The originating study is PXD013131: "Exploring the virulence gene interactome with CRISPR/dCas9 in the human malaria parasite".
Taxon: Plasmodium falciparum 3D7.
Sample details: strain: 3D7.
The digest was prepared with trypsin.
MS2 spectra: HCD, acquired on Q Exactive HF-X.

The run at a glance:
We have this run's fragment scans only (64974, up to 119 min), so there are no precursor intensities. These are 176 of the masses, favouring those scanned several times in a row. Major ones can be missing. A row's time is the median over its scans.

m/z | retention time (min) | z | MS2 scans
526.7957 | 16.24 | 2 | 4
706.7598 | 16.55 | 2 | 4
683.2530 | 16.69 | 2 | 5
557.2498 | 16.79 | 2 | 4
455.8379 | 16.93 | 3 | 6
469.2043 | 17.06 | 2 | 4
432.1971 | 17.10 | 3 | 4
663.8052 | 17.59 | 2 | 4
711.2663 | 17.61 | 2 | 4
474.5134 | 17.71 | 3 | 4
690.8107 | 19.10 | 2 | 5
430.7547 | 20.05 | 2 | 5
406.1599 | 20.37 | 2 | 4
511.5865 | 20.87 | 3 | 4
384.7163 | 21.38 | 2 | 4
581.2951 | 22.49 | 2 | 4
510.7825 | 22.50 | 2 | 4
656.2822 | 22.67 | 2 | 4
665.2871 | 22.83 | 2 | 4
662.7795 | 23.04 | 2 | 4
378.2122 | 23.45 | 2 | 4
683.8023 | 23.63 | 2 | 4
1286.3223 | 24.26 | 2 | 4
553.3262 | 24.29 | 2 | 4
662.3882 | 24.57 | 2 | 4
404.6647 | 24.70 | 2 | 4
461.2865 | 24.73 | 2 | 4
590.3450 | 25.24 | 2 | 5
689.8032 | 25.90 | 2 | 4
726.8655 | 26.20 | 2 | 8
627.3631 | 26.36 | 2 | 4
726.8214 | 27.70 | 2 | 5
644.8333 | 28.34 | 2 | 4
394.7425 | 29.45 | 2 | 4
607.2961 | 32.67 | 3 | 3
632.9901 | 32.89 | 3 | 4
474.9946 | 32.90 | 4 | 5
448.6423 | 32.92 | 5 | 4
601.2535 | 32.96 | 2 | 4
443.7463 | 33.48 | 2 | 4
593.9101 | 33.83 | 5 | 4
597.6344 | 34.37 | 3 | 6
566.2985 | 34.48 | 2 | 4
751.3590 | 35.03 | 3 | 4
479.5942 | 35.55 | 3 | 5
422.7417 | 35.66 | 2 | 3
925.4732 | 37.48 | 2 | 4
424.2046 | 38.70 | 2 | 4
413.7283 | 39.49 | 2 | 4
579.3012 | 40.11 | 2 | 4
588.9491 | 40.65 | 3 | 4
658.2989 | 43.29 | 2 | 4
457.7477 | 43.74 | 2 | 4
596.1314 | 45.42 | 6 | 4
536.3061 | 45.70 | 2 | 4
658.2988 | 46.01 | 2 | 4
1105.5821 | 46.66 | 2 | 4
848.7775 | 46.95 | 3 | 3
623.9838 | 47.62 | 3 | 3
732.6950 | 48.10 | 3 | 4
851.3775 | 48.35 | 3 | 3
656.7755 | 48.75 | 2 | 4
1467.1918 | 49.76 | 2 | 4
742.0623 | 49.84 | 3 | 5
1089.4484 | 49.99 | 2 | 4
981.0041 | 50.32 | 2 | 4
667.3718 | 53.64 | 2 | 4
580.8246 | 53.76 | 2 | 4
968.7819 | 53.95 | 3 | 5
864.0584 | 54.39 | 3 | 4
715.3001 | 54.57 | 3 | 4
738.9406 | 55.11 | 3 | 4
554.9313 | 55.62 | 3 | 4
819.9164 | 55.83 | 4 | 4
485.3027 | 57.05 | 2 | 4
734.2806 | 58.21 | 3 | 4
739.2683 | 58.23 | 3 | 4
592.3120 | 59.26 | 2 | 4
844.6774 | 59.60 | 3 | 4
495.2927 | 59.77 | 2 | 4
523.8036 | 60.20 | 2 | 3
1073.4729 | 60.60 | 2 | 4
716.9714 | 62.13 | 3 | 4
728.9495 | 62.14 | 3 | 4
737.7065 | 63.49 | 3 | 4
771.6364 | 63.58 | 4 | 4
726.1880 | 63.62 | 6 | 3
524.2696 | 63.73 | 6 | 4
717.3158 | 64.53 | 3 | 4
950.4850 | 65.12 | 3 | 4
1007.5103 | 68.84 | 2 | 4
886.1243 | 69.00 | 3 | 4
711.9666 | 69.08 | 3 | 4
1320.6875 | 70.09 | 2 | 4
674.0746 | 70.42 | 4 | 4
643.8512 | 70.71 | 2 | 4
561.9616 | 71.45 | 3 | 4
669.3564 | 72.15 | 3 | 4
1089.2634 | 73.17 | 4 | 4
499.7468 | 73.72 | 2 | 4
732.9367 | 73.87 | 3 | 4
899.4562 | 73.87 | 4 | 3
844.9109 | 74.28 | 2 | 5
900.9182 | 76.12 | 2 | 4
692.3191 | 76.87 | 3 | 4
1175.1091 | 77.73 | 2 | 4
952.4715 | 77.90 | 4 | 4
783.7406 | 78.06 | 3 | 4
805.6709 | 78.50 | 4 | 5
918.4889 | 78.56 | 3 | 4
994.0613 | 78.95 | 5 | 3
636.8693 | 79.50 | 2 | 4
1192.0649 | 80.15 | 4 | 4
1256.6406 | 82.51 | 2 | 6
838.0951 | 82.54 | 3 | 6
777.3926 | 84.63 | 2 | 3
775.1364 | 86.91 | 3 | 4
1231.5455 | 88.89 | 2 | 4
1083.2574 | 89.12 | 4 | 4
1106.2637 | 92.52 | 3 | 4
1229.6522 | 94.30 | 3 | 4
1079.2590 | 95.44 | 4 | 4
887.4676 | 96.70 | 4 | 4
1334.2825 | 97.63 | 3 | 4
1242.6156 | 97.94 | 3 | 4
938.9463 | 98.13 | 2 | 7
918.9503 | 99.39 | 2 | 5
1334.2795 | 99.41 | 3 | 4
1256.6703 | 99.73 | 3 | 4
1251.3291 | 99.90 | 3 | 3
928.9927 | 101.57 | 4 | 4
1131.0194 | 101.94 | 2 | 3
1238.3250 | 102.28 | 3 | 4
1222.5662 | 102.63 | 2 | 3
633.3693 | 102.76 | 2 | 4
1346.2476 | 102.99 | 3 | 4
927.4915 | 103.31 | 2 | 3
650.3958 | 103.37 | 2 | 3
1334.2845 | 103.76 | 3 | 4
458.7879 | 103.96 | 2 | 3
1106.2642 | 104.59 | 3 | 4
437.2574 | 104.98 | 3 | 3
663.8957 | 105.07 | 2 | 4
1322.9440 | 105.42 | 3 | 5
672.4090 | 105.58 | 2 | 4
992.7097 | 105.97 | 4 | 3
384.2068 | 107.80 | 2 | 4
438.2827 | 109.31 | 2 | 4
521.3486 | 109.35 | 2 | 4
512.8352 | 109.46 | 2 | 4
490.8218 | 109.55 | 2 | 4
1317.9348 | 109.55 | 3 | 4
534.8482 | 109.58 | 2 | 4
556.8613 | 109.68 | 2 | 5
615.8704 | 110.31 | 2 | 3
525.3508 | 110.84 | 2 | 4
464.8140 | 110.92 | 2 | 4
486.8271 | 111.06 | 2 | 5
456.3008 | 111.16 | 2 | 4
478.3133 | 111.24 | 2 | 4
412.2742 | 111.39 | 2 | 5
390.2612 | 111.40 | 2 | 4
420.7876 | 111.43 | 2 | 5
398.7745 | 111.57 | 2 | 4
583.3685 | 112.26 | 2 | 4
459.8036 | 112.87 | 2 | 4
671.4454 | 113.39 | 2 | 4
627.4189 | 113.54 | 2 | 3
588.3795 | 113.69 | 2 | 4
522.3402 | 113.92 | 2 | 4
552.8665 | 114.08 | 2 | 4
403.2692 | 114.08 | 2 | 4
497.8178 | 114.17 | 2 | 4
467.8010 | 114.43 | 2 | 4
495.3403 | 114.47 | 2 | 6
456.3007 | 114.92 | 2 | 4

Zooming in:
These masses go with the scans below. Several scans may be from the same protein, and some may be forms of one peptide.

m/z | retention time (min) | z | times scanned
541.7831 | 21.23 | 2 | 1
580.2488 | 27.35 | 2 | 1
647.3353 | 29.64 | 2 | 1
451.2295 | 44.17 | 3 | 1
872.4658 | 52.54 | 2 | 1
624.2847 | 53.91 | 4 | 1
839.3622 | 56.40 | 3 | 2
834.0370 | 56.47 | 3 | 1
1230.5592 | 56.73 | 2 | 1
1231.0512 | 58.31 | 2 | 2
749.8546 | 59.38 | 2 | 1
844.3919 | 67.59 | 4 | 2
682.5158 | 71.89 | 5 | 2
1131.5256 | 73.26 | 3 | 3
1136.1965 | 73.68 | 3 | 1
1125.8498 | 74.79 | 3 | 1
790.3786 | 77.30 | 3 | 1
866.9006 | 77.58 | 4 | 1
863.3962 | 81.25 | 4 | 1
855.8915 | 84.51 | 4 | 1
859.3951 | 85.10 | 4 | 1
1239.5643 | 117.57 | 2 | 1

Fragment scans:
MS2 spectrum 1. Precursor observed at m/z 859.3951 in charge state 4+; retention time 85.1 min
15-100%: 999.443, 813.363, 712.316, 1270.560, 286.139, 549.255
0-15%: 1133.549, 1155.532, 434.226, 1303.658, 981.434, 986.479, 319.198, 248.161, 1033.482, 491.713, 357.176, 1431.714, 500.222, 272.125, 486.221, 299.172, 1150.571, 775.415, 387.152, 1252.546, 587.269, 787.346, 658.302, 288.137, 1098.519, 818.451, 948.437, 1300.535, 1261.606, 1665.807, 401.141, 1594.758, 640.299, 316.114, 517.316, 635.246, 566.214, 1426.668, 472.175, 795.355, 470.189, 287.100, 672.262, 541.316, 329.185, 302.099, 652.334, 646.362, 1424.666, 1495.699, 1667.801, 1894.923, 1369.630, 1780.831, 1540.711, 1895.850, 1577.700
Call: AVDAETAEKAFK[Acetyl]QYANDNGVDGVWTYDDATK (0.90)
Protein: Immunoglobulin G-binding protein G (spg, P06654, Streptococcus sp.), a common contaminant
Peak labels:
* 248.161 = y2
* 272.125 = int GVD
* 286.139 = b3
* 287.100 = int DNG
* 288.137 = int WT
* 299.172 = int K[Acetyl]Q
* 302.099 = int DDA
* 316.114 = int DAE
* 319.198 = y3
* 329.185 = a4
* 357.176 = b4
* 401.141 = int NDNG
* 434.226 = y4
* 486.221 = b5
* 491.713 = y8-NH3++
* 500.222 = y8++
* 517.316 = int KAFK[Acetyl]
* 549.255 = y5
* 587.269 = b6
* 640.299 = b7-H2O
* 652.334 = b12++
* 658.302 = b7
* 712.316 = y6
* 787.346 = b8
* 795.355 = y7-H2O
* 813.363 = y7
* 981.434 = y8-H2O
* 986.479 = b10
* 999.443 = y8
* 1033.482 = b19++
* 1098.519 = y9
* 1133.549 = b11
* 1155.532 = y10
* 1252.546 = y11-H2O
* 1270.560 = y11
* 1303.658 = b12
* 1369.630 = y12
* 1424.666 = y25++
* 1426.668 = y13
* 1431.714 = b13
* 1540.711 = y14
* 1594.758 = b14
* 1665.807 = b15

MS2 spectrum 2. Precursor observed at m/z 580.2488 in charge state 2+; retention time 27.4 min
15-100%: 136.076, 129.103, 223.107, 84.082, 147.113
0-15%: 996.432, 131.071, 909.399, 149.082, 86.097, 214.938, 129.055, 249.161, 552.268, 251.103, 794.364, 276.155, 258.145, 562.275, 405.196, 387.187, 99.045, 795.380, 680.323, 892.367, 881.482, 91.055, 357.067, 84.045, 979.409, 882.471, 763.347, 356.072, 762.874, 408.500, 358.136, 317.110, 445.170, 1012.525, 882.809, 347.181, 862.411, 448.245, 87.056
Call: YSDNQFEEK (0.99)
Protein: Ras-related protein Rab-18 (PF3D7_0807300, Q7K6B0)
Peak labels:
* 84.045 = imm(E-H2O)
* 84.082 = imm(K-NH3)
* 87.056 = imm(N)
* 129.103 = y1-H2O
* 136.076 = imm(Y)
* 147.113 = y1
* 223.107 = a2
* 251.103 = b2
* 258.145 = y2-H2O
* 276.155 = y2
* 317.110 = int SDN
* 358.136 = int DNQ
* 387.187 = y3-H2O
* 405.196 = y3
* 445.170 = int SDNQ
* 552.268 = y4
* 680.323 = y5
* 794.364 = y6
* 892.367 = y7-NH3
* 909.399 = y7
* 979.409 = y8-NH3
* 996.432 = y8

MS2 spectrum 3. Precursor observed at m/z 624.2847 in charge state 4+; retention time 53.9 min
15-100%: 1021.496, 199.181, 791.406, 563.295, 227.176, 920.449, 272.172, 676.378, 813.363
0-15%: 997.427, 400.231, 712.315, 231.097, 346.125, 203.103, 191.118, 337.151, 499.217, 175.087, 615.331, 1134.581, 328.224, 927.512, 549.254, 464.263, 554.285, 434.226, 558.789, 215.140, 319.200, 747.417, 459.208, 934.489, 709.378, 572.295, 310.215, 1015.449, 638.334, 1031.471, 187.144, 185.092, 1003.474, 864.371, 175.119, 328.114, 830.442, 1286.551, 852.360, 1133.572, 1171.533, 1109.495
Against scan 1, the neutral mass is about 940.44 Da lighter. The peaks in common include scan 1's y3, y4, y5, y6 and y7.
Call: AFKQYANDNGVDGVW[Oxidation]TYDDATK (0.90)
Protein: Immunoglobulin G-binding protein G (spg, P06654, Streptococcus sp.), a common contaminant
Peak labels:
* 191.118 = a2
* 319.200 = y3
* 434.226 = y4
* 499.217 = y8-H2O++
* 549.254 = y5
* 638.334 = b5
* 709.378 = b6
* 712.315 = y6
* 813.363 = y7
* 997.427 = y8-H2O
* 1015.449 = y8
* 1109.495 = b10
* 1171.533 = y10
* 1286.551 = y11

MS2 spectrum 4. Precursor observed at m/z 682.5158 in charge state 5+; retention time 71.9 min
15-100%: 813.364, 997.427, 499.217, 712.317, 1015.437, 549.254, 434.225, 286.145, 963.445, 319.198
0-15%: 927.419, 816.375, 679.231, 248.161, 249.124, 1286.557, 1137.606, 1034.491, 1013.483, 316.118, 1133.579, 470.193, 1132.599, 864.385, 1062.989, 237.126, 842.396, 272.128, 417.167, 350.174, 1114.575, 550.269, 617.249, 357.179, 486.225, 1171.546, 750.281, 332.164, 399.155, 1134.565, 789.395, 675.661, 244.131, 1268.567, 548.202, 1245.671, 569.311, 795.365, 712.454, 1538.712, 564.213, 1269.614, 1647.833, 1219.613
Call: AVDAETAEKAFKQYANDNGVDGVW[Oxidation]TYDDATK (0.40); else something else (0.60)
Protein: Immunoglobulin G-binding protein G (spg, P06654, Streptococcus sp.), a common contaminant, if the peptide is right
Peak labels:
* 248.161 = y2
* 286.145 = b3
* 316.118 = int DAE
* 319.198 = y3
* 357.179 = b4
* 434.225 = y4
* 486.225 = b5
* 499.217 = y8-H2O++
* 549.254 = y5
* 712.317 = y6
* 813.364 = y7
* 997.427 = y8-H2O
* 1015.437 = y8
* 1286.557 = y11

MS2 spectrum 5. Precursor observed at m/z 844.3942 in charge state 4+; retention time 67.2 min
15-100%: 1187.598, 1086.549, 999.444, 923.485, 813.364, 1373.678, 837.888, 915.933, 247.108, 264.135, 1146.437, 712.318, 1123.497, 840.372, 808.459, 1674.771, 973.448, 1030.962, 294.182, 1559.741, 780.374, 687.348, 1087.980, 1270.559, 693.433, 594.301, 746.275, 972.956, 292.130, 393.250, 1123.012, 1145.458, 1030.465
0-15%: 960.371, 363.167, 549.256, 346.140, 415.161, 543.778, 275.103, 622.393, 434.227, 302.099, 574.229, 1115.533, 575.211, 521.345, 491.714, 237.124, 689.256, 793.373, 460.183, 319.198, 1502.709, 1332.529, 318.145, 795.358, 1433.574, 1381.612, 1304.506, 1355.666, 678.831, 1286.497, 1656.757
Call: AVD[Dehydrated]AETAEKAFKQYANDNGVDGVWTYDDATK (0.10); else AVDAE[Dehydrated]TAEKAFKQYANDNGVDGVWTYDDATK (0.05); else AVDAETAE[Dehydrated]KAFKQYANDNGVDGVWTYDDATK (0.05); else AVDAET[Dehydrated]AEKAFKQYANDNGVDGVWTYDDATK (0.05); else something else (0.75)
Protein: Immunoglobulin G-binding protein G (spg, P06654, Streptococcus sp.), a common contaminant, if the peptide is right
Peak labels for the first candidate:
* 319.198 = y3
* 434.227 = y4
* 491.714 = y8-NH3++
* 549.256 = y5
* 712.318 = y6
* 795.358 = y7-H2O
* 813.364 = y7
* 999.444 = y8
* 1115.533 = b11
* 1270.559 = y11

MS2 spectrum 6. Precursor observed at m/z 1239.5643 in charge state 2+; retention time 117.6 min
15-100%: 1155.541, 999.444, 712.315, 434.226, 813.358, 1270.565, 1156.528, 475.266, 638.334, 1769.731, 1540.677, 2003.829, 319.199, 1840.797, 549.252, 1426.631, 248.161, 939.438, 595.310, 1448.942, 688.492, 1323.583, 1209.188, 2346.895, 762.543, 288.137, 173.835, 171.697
Relative to scan 3, the neutral mass is about 16.00 Da lighter. The peaks in common include scan 3's b5, y3, y4, y5, y6 and y7. Moved by the same mass: scan 3's y8 to 999.444, y10 to 1155.541, y11 to 1270.565.
Call: AFKQYANDNGVDGVWTYDDATK (0.99)
Protein: Immunoglobulin G-binding protein G (spg, P06654, Streptococcus sp.), a common contaminant
Peak labels:
* 248.161 = y2
* 288.137 = int WT
* 319.199 = y3
* 434.226 = y4
* 475.266 = b4
* 549.252 = y5
* 638.334 = b5
* 712.315 = y6
* 813.358 = y7
* 999.444 = y8
* 1155.541 = y10
* 1270.565 = y11
* 1323.583 = b12
* 1426.631 = y13
* 1540.677 = y14
* 1769.731 = y16
* 1840.797 = y17
* 2003.829 = y18

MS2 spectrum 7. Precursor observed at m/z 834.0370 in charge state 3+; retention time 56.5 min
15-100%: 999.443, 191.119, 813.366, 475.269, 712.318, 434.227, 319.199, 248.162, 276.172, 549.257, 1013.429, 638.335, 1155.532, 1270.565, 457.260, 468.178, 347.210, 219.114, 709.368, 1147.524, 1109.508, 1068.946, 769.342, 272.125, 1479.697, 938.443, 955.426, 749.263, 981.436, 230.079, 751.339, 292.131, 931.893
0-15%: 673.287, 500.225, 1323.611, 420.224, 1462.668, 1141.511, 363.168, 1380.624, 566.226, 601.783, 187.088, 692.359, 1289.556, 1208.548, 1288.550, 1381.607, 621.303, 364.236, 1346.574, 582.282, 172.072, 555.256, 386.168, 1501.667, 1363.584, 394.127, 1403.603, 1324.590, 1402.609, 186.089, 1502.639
Relative to scan 6, the neutral mass is about 21.98 Da heavier. Shared peaks include that scan's y2, y3, y4, y5, y6, y7, y8 and y10.
Call: AFKQYANDNGVDGVWTYDDATK + a sodium ion in place of a proton (+21.982 Da) (site open) (0.90)
Protein: Immunoglobulin G-binding protein G (spg, P06654, Streptococcus sp.), a common contaminant
Peak labels:
* 172.072 = int NG
* 186.089 = int AN
* 191.119 = a2
* 219.114 = b2
* 230.079 = int ND
* 248.162 = y2
* 276.172 = int FK
* 292.131 = int QY
* 319.199 = y3
* 347.210 = b3
* 363.168 = int QYA
* 386.168 = int DNGV
* 394.127 = int YDD
* 420.224 = int KQY
* 434.227 = y4
* 457.260 = b4-H2O
* 475.269 = b4
* 500.225 = y8++
* 549.257 = y5
* 555.256 = b10++
* 566.226 = int WTYD
* 621.303 = b5-NH3
* 638.335 = b5
* 673.287 = b12++
* 709.368 = b6
* 712.318 = y6
* 751.339 = b14++
* 813.366 = y7
* 931.893 = y17++
* 938.443 = b8
* 981.436 = y8-H2O
* 999.443 = y8
* 1013.429 = y18++
* 1068.946 = y19-NH3++
* 1109.508 = b10
* 1141.511 = y20++
* 1155.532 = y10
* 1402.609 = b13
* 1403.603 = b13 isotope
* 1501.667 = b14

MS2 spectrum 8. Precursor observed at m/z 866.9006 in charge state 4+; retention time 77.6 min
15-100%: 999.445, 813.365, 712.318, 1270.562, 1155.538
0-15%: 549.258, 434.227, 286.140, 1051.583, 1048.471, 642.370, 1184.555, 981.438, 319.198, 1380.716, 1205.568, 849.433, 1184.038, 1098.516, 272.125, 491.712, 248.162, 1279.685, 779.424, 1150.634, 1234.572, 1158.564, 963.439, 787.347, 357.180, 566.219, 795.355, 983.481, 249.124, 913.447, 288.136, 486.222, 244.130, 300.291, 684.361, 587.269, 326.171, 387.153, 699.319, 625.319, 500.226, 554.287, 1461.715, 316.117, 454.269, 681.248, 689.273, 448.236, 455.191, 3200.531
Relative to scan 1, the neutral mass is about 30.02 Da heavier. Shared peaks include that scan's y5, y6, y7, y8, y8++, y9, y10 and y11. Moved by the same mass, divided by the ion's charge: that scan's b13 to 1461.715, b19++ to 1048.471.
Call: AVDAETAEK[Lactyl]AFKQYANDNGVDGVWTYDDATK (0.65); else AVDAETAEKAFK[Lactyl]QYANDNGVDGVWTYDDATK (0.05); else something else (0.30)
Protein: Immunoglobulin G-binding protein G (spg, P06654, Streptococcus sp.), a common contaminant, if the peptide is right
Peak labels for the first candidate:
* 248.162 = y2
* 272.125 = int GVD
* 286.140 = b3
* 288.136 = int WT
* 316.117 = int DAE
* 319.198 = y3
* 357.180 = b4
* 434.227 = y4
* 486.222 = b5
* 491.712 = y8-NH3++
* 500.226 = y8++
* 549.258 = y5
* 587.269 = b6
* 699.319 = b19+++
* 712.318 = y6
* 787.347 = b8
* 795.355 = y7-H2O
* 813.365 = y7
* 981.438 = y8-H2O
* 999.445 = y8
* 1048.471 = b19++
* 1098.516 = y9
* 1155.538 = y10
* 1184.038 = b22++
* 1205.568 = b11
* 1270.562 = y11
* 1461.715 = b13

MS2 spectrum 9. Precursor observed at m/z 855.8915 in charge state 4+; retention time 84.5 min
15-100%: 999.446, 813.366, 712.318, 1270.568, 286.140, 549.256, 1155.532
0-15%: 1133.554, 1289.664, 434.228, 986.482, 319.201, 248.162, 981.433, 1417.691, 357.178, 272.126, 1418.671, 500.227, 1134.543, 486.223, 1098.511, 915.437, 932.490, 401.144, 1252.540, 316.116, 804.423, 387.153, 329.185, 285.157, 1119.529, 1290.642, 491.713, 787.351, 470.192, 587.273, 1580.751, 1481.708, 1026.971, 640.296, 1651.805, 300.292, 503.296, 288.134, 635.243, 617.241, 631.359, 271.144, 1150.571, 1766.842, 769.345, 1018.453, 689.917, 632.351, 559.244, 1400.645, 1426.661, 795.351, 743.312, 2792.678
Call: no confident match

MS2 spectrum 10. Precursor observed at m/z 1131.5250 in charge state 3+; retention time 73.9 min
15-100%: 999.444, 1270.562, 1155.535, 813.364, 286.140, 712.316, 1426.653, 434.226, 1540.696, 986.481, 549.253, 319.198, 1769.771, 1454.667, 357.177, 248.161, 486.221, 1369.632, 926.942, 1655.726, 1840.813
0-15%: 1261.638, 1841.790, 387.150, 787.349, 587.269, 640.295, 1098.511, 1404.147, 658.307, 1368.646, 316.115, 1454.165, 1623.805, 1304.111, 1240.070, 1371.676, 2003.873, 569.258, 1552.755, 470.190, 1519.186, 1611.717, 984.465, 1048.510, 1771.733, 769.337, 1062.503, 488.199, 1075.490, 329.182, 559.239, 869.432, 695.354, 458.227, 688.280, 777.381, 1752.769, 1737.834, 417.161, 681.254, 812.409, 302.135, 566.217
Compared with scan 1, this peptide measures about 42.00 Da lighter. The peaks in common include that scan's y7, y8, y9, y10, y11, y12, y13 and y14. Shifted by that mass: that scan's b12 to 1261.638, b14 to 1552.755, b15 to 1623.805.
Call: AVDAETAEKAFKQYANDNGVDGVWTYDDATK (0.99)
Protein: Immunoglobulin G-binding protein G (spg, P06654, Streptococcus sp.), a common contaminant
Peak labels:
* 248.161 = y2
* 286.140 = b3
* 302.135 = int AET
* 316.115 = int DAE
* 319.198 = y3
* 329.182 = a4
* 357.177 = b4
* 417.161 = int DAET
* 434.226 = y4
* 458.227 = b9++
* 486.221 = b5
* 549.253 = y5
* 569.258 = b6-H2O
* 587.269 = b6
* 640.295 = b7-H2O
* 658.307 = b7
* 695.354 = b13++
* 712.316 = y6
* 769.337 = b8-H2O
* 787.349 = b8
* 812.409 = b15++
* 813.364 = y7
* 869.432 = b16++
* 926.942 = b17++
* 986.481 = b10
* 999.444 = y8
* 1098.511 = y9
* 1155.535 = y10
* 1261.638 = b12
* 1270.562 = y11
* 1369.632 = y12
* 1426.653 = y13
* 1540.696 = y14
* 1552.755 = b14
* 1623.805 = b15
* 1655.726 = y15
* 1737.834 = b16
* 1769.771 = y16
* 1840.813 = y17
* 2003.873 = y18

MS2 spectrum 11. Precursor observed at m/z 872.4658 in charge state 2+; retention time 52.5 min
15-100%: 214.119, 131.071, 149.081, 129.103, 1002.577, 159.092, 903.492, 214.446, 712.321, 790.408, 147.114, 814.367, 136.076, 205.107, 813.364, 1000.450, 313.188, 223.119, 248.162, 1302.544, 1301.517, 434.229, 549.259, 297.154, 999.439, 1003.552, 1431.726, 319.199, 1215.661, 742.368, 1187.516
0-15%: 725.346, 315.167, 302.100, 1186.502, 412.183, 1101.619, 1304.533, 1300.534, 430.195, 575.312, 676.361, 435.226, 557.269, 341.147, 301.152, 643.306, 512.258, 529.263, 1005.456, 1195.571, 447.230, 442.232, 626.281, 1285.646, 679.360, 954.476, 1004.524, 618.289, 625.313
Call: VNVESNVVINTNNLSK (0.99)
Protein: Signal recognition particle subunit SRP19 (PF3D7_1216300, Q8I5P4)
Peak labels:
* 129.103 = y1-H2O
* 147.114 = y1
* 214.119 = b2
* 297.154 = int NLS-H2O
* 301.152 = int SNV
* 313.188 = b3
* 315.167 = int NLS
* 430.195 = int NVES
* 442.232 = b4
* 529.263 = b5
* 575.312 = y5
* 626.281 = b6-NH3
* 643.306 = b6
* 676.361 = y6
* 725.346 = b7-NH3
* 742.368 = b7
* 790.408 = y7
* 903.492 = y8
* 1002.577 = y9
* 1101.619 = y10
* 1215.661 = y11
* 1431.726 = y13

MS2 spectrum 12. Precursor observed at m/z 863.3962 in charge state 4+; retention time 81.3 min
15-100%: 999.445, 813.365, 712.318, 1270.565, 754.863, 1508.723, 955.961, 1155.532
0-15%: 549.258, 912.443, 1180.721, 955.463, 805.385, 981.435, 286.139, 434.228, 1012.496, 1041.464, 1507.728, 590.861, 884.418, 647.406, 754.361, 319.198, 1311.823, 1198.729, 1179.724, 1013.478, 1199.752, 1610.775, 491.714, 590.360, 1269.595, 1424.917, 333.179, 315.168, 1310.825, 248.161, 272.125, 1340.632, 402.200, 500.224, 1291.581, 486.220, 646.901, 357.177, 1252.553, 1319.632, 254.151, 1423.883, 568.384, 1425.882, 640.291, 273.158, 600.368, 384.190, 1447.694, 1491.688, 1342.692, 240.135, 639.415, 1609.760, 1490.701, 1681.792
Call: AVDAETAEKAFK[Carboxymethyl]QYANDNGVDGVWTYDDATK (0.35); else AVDAETAEK[Carboxymethyl]AFKQYANDNGVDGVWTYDDATK (0.35); else something else (0.30)
Protein: Immunoglobulin G-binding protein G (spg, P06654, Streptococcus sp.), a common contaminant, if the peptide is right
Peak labels for the first candidate:
* 248.161 = y2
* 272.125 = int GVD
* 286.139 = b3
* 315.168 = int K[Carboxymethyl]Q
* 319.198 = y3
* 357.177 = b4
* 434.228 = y4
* 486.220 = b5
* 491.714 = y8-NH3++
* 500.224 = y8++
* 549.258 = y5
* 640.291 = b7-H2O
* 712.318 = y6
* 813.365 = y7
* 981.435 = y8-H2O
* 999.445 = y8
* 1041.464 = b19++
* 1155.532 = y10
* 1252.553 = y11-H2O
* 1270.565 = y11
* 1319.632 = b12
* 1447.694 = b13
* 1610.775 = b14
* 1681.792 = b15

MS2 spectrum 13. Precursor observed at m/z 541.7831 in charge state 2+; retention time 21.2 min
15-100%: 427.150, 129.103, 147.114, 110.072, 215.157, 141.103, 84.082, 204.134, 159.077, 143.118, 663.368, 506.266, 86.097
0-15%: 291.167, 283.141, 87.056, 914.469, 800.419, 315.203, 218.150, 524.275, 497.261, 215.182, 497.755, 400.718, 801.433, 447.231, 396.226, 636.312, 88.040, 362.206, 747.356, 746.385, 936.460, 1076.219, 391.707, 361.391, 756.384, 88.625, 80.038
Call: APNHTSLASGK (0.99)
Protein: 40S ribosomal protein S19 (PF3D7_0422400, Q8IFP2)
Peak labels:
* 84.082 = imm(K-NH3)
* 86.097 = imm(L/I)
* 87.056 = imm(N)
* 110.072 = imm(H)
* 129.103 = y1-H2O
* 141.103 = a2
* 147.114 = y1
* 159.077 = int AS
* 204.134 = y2
* 283.141 = b3
* 291.167 = y3
* 362.206 = y4
* 391.707 = y8-H2O++
* 400.718 = y8++
* 497.261 = y10-H2O++
* 497.755 = y10-NH3++
* 506.266 = y10++
* 663.368 = y7
* 800.419 = y8
* 914.469 = y9
* 936.460 = b10

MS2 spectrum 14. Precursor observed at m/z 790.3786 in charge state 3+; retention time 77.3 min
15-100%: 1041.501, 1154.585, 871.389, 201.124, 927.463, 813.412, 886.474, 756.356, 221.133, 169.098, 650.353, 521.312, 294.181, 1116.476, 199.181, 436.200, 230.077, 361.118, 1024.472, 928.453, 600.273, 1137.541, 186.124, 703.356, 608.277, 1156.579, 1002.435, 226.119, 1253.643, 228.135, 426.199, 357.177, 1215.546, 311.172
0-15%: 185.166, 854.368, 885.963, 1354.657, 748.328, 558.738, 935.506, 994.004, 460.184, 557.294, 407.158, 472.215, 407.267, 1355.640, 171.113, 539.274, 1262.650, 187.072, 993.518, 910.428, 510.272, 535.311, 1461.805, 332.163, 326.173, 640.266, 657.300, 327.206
Call: NDKNQGVDMNVLNNYENLFK (0.99)
Protein: Merozoite surface protein 9 (MSP9, Q8I5D2)
Peak labels:
* 228.135 = int LN
* 230.077 = b2
* 294.181 = y2
* 357.177 = int ENL
* 361.118 = int DMN
* 407.158 = int NYE
* 407.267 = y3
* 436.200 = b8++
* 460.184 = int VDMN
* 472.215 = b4
* 521.312 = y4
* 558.738 = b10++
* 600.273 = b5
* 608.277 = b11++
* 640.266 = b6-NH3
* 650.353 = y5
* 657.300 = b6
* 756.356 = b7
* 813.412 = y6
* 854.368 = b8-NH3
* 871.389 = b8
* 910.428 = y7-NH3
* 927.463 = y7
* 1002.435 = b9
* 1024.472 = y8-NH3
* 1041.501 = y8
* 1116.476 = b10
* 1137.541 = y9-NH3
* 1154.585 = y9
* 1215.546 = b11
* 1253.643 = y10

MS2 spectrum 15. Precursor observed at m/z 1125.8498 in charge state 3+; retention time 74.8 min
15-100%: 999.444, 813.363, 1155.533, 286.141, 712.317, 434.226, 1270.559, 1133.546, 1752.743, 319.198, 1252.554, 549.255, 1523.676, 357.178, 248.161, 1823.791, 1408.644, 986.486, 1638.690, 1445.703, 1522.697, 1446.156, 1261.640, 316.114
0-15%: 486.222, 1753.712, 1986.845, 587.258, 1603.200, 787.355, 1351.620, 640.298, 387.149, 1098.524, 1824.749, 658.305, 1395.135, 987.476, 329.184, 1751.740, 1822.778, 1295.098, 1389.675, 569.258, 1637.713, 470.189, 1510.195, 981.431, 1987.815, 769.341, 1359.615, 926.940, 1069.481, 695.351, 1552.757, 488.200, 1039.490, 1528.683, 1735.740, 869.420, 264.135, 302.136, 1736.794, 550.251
Compared with scan 10, this peptide measures about 17.03 Da lighter. The peaks in common include that scan's y4, y5, y6, y7, y8, y9, y10 and y11. Shifted by that mass: that scan's y14 to 1523.676, y15 to 1638.690, y16 to 1752.743, y17 to 1823.791, y18 to 1986.845.
Call: AVDAETAEKAFKQYANDN[Ammonia-loss]GVDGVWTYDDATK (0.70); else something else (0.30)
Protein: Immunoglobulin G-binding protein G (spg, P06654, Streptococcus sp.), a common contaminant, if the peptide is right
Peak labels:
* 248.161 = y2
* 286.141 = b3
* 302.136 = int AET
* 316.114 = int DAE
* 319.198 = y3
* 329.184 = a4
* 357.178 = b4
* 434.226 = y4
* 486.222 = b5
* 549.255 = y5
* 569.258 = b6-H2O
* 587.258 = b6
* 640.298 = b7-H2O
* 658.305 = b7
* 695.351 = b13++
* 712.317 = y6
* 769.341 = b8-H2O
* 787.355 = b8
* 813.363 = y7
* 869.420 = b16++
* 926.940 = b17++
* 981.431 = y8-H2O
* 986.486 = b10
* 999.444 = y8
* 1098.524 = y9
* 1133.546 = b11
* 1155.533 = y10
* 1252.554 = y11-H2O
* 1261.640 = b12
* 1270.559 = y11
* 1295.098 = y23++
* 1351.620 = y12-H2O
* 1359.615 = y24++
* 1389.675 = b13
* 1395.135 = y25++
* 1408.644 = y13-H2O
* 1510.195 = y27++
* 1523.676 = y14
* 1552.757 = b14
* 1603.200 = y29++
* 1638.690 = y15
* 1735.740 = y16-NH3
* 1752.743 = y16
* 1823.791 = y17
* 1986.845 = y18

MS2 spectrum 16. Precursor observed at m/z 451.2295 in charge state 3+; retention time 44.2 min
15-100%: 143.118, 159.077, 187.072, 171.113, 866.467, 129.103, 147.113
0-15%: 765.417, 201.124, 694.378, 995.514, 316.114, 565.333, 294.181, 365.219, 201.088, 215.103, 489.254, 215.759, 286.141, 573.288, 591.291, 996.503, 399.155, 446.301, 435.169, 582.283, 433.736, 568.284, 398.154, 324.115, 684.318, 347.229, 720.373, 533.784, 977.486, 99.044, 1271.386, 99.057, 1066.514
Call: AVDAETAEK[Lactyl]AFK (0.75); else something else (0.25)
Protein: Immunoglobulin G-binding protein G (spg, P06654, Streptococcus sp.), a common contaminant, if the peptide is right
Peak labels:
* 129.103 = y1-H2O
* 143.118 = a2
* 147.113 = y1
* 159.077 = int DA-CO
* 171.113 = b2
* 187.072 = int DA
* 201.088 = int AE
* 215.103 = int VD
* 286.141 = b3
* 294.181 = y2
* 316.114 = int DAE
* 365.219 = y3
* 433.736 = y7++
* 489.254 = y8-H2O++
* 565.333 = y4
* 582.283 = y10-H2O++
* 591.291 = y10++
* 694.378 = y5
* 765.417 = y6
* 866.467 = y7
* 977.486 = y8-H2O
* 995.514 = y8

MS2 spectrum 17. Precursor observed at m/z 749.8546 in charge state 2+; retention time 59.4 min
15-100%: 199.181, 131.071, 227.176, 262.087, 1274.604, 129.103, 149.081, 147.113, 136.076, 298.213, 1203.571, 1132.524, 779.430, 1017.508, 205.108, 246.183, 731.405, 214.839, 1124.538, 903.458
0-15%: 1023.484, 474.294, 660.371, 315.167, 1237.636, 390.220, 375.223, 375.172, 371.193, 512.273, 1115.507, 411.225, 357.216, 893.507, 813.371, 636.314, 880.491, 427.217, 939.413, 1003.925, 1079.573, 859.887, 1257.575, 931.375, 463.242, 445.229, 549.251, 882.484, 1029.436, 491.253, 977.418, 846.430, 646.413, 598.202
Call: NM[Oxidation]ITGNNFMDVVK (0.90)
Protein: Merozoite surface protein 9 (MSP9, Q8I5D2)
Peak labels:
* 129.103 = y1-H2O
* 147.113 = y1
* 246.183 = y2
* 262.087 = b2
* 375.172 = b3
* 1023.484 = y9
* 1124.538 = y10
* 1237.636 = y11

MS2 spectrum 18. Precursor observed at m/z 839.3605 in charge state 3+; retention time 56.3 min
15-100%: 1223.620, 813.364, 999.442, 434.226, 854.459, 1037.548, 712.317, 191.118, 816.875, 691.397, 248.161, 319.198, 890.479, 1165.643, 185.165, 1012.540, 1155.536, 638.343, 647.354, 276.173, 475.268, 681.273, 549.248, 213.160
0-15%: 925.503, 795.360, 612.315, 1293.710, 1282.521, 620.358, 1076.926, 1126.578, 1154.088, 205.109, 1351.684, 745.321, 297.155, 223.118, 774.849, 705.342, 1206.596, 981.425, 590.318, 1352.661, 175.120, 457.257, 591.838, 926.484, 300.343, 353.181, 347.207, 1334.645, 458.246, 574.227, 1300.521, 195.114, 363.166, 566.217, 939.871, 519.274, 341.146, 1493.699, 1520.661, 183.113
Against scan 6, the neutral mass is about 37.95 Da heavier. Shared peaks include that scan's y2, y3, y4, y5, y6, y7, y8 and y10.
Call: AFKQYANDNGVDGVWTYDDATK plus a calcium ion in place of two protons (+37.947 Da), site not determined (0.90)
Protein: Immunoglobulin G-binding protein G (spg, P06654, Streptococcus sp.), a common contaminant
Peak labels:
* 191.118 = a2
* 248.161 = y2
* 319.198 = y3
* 347.207 = b3
* 363.166 = int QYA
* 434.226 = y4
* 457.257 = b4-H2O
* 458.246 = b4-NH3
* 475.268 = b4
* 549.248 = y5
* 574.227 = b10++
* 681.273 = b12++
* 712.317 = y6
* 795.360 = y7-H2O
* 813.364 = y7
* 939.871 = y17++
* 981.425 = y8-H2O
* 999.442 = y8
* 1076.926 = y19-NH3++
* 1155.536 = y10

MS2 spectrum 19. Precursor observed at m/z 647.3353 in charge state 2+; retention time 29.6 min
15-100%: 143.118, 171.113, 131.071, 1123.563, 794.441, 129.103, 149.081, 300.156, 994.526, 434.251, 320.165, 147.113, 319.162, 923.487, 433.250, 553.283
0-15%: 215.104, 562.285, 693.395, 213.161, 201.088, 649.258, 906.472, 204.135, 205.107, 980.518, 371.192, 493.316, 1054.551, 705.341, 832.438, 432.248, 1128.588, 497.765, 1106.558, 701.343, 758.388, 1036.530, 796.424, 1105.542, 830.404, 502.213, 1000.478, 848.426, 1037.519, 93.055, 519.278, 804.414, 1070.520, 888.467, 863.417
Call: not identified

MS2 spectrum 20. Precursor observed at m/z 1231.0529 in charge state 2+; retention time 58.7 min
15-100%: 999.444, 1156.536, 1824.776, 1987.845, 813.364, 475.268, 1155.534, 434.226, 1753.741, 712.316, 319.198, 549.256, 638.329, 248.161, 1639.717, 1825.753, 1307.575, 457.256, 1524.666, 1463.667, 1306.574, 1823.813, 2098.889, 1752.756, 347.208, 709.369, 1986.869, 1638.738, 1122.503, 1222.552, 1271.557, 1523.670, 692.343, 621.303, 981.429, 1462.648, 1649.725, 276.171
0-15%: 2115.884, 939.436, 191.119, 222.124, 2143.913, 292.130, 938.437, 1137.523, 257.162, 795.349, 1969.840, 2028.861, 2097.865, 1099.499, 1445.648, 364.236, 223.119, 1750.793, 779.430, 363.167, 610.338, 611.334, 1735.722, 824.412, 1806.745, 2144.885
Relative to scan 6, this peptide measures about 17.02 Da lighter. The peaks in common include that scan's y2, y3, y4, y5, y6, y7, y8 and y10. Shifted by that mass: that scan's b12 to 1306.574, y14 to 1523.670.
Call: AFKQYANDN[Ammonia-loss]GVDGVWTYDDATK (0.70); else something else (0.30)
Protein: Immunoglobulin G-binding protein G (spg, P06654, Streptococcus sp.), a common contaminant, if the peptide is right
Peak labels:
* 191.119 = a2
* 248.161 = y2
* 257.162 = int KQ
* 276.171 = int FK
* 292.130 = int QY
* 319.198 = y3
* 347.208 = b3
* 363.167 = int QYA
* 434.226 = y4
* 457.256 = b4-H2O
* 475.268 = b4
* 549.256 = y5
* 610.338 = a5
* 621.303 = b5-NH3
* 638.329 = b5
* 692.343 = b6-NH3
* 709.369 = b6
* 712.316 = y6
* 795.349 = y7-H2O
* 813.364 = y7
* 938.437 = b8
* 939.436 = b8 isotope
* 981.429 = y8-H2O
* 999.444 = y8
* 1137.523 = y10-H2O
* 1155.534 = y10
* 1156.536 = y10 isotope
* 1222.552 = p-NH3++
* 1306.574 = b12
* 1307.575 = b12 isotope
* 1445.648 = b14-NH3
* 1523.670 = y14
* 1735.722 = y16-NH3
* 1806.745 = y17-NH3
* 2097.865 = y19-NH3

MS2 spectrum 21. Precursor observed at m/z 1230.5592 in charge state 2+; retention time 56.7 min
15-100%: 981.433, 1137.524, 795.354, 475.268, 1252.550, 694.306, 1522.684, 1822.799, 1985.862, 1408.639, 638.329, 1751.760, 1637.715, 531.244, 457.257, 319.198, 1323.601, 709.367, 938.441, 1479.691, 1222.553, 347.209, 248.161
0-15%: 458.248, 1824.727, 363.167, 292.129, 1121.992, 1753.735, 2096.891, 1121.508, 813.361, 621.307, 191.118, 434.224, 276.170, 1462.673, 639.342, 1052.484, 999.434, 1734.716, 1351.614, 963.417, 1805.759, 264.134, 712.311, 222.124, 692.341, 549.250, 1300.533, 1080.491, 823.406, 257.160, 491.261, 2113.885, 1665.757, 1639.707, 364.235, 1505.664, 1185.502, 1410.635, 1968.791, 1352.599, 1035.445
Call: no peptide assigned

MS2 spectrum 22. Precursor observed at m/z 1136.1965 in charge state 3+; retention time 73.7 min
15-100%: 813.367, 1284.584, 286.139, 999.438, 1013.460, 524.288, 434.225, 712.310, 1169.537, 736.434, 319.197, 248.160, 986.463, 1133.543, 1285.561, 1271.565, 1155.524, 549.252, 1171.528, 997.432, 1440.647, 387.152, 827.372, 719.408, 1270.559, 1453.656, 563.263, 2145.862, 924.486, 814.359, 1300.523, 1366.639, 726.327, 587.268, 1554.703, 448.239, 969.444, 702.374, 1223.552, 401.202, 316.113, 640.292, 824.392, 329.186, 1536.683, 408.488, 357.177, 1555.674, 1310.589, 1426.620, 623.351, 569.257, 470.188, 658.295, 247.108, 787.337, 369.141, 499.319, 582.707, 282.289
Call: no reliable match

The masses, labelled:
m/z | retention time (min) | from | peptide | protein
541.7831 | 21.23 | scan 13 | APNHTSLASGK | 40S ribosomal protein S19 (Q8IFP2)
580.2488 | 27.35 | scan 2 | YSDNQFEEK | Ras-related protein Rab-18 (Q7K6B0)
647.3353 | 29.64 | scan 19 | not assigned | -
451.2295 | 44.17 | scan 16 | AVDAETAEK[Lactyl]AFK (uncertain) | spg of Streptococcus sp., a contaminant, if the peptide is right
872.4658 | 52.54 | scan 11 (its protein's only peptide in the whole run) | VNVESNVVINTNNLSK | Signal recognition particle subunit SRP19 (Q8I5P4) (rests on one peptide)
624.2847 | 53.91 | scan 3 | AFKQYANDNGVDGVW[Oxidation]TYDDATK | spg of Streptococcus sp., a contaminant
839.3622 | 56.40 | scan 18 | AFKQYANDNGVDGVWTYDDATK and a calcium ion in place of two protons (+37.947 Da), position not fixed by the fragments | spg of Streptococcus sp., a contaminant
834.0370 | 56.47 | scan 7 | AFKQYANDNGVDGVWTYDDATK + a sodium ion in place of a proton (+21.982 Da) (site open) | spg of Streptococcus sp., a contaminant
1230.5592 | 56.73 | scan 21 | not assigned | -
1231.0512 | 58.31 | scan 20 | AFKQYANDN[Ammonia-loss]GVDGVWTYDDATK (uncertain) | spg of Streptococcus sp., a contaminant, if the peptide is right
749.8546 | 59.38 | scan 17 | NM[Oxidation]ITGNNFMDVVK | MSP9
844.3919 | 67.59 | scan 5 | AVD[Dehydrated]AETAEKAFKQYANDNGVDGVWTYDDATK (only a guess) | spg of Streptococcus sp., a contaminant, if the peptide is right
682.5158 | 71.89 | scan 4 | AVDAETAEKAFKQYANDNGVDGVW[Oxidation]TYDDATK (only a guess) | spg of Streptococcus sp., a contaminant, if the peptide is right
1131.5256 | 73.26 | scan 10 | AVDAETAEKAFKQYANDNGVDGVWTYDDATK | spg of Streptococcus sp., a contaminant
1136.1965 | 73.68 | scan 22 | not assigned | -
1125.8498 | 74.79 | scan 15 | AVDAETAEKAFKQYANDN[Ammonia-loss]GVDGVWTYDDATK (uncertain) | spg of Streptococcus sp., a contaminant, if the peptide is right
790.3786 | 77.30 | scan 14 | NDKNQGVDMNVLNNYENLFK | MSP9
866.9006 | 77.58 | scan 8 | AVDAETAEK[Lactyl]AFKQYANDNGVDGVWTYDDATK (uncertain) | spg of Streptococcus sp., a contaminant, if the peptide is right
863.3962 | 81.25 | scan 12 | AVDAETAEKAFK[Carboxymethyl]QYANDNGVDGVWTYDDATK (only a guess) | spg of Streptococcus sp., a contaminant, if the peptide is right
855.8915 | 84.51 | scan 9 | not assigned | -
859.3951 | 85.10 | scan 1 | AVDAETAEKAFK[Acetyl]QYANDNGVDGVWTYDDATK | spg of Streptococcus sp., a contaminant
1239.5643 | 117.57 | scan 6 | AFKQYANDNGVDGVWTYDDATK | spg of Streptococcus sp., a contaminant

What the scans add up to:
- Scans 1, 3, 6, 7, 10 and 18: 2 peptides of Immunoglobulin G-binding protein G (spg, P06654, Streptococcus sp.), a common contaminant. These scans cover residues 316-346 of its 448 residues. Scans 4, 5, 8, 12, 15, 16 and 20 may belong here too.
- Scans 14 and 17: 2 peptides of Merozoite surface protein 9 (MSP9, Q8I5D2). These scans cover residues 26-45 and 299-311 of its 743 residues.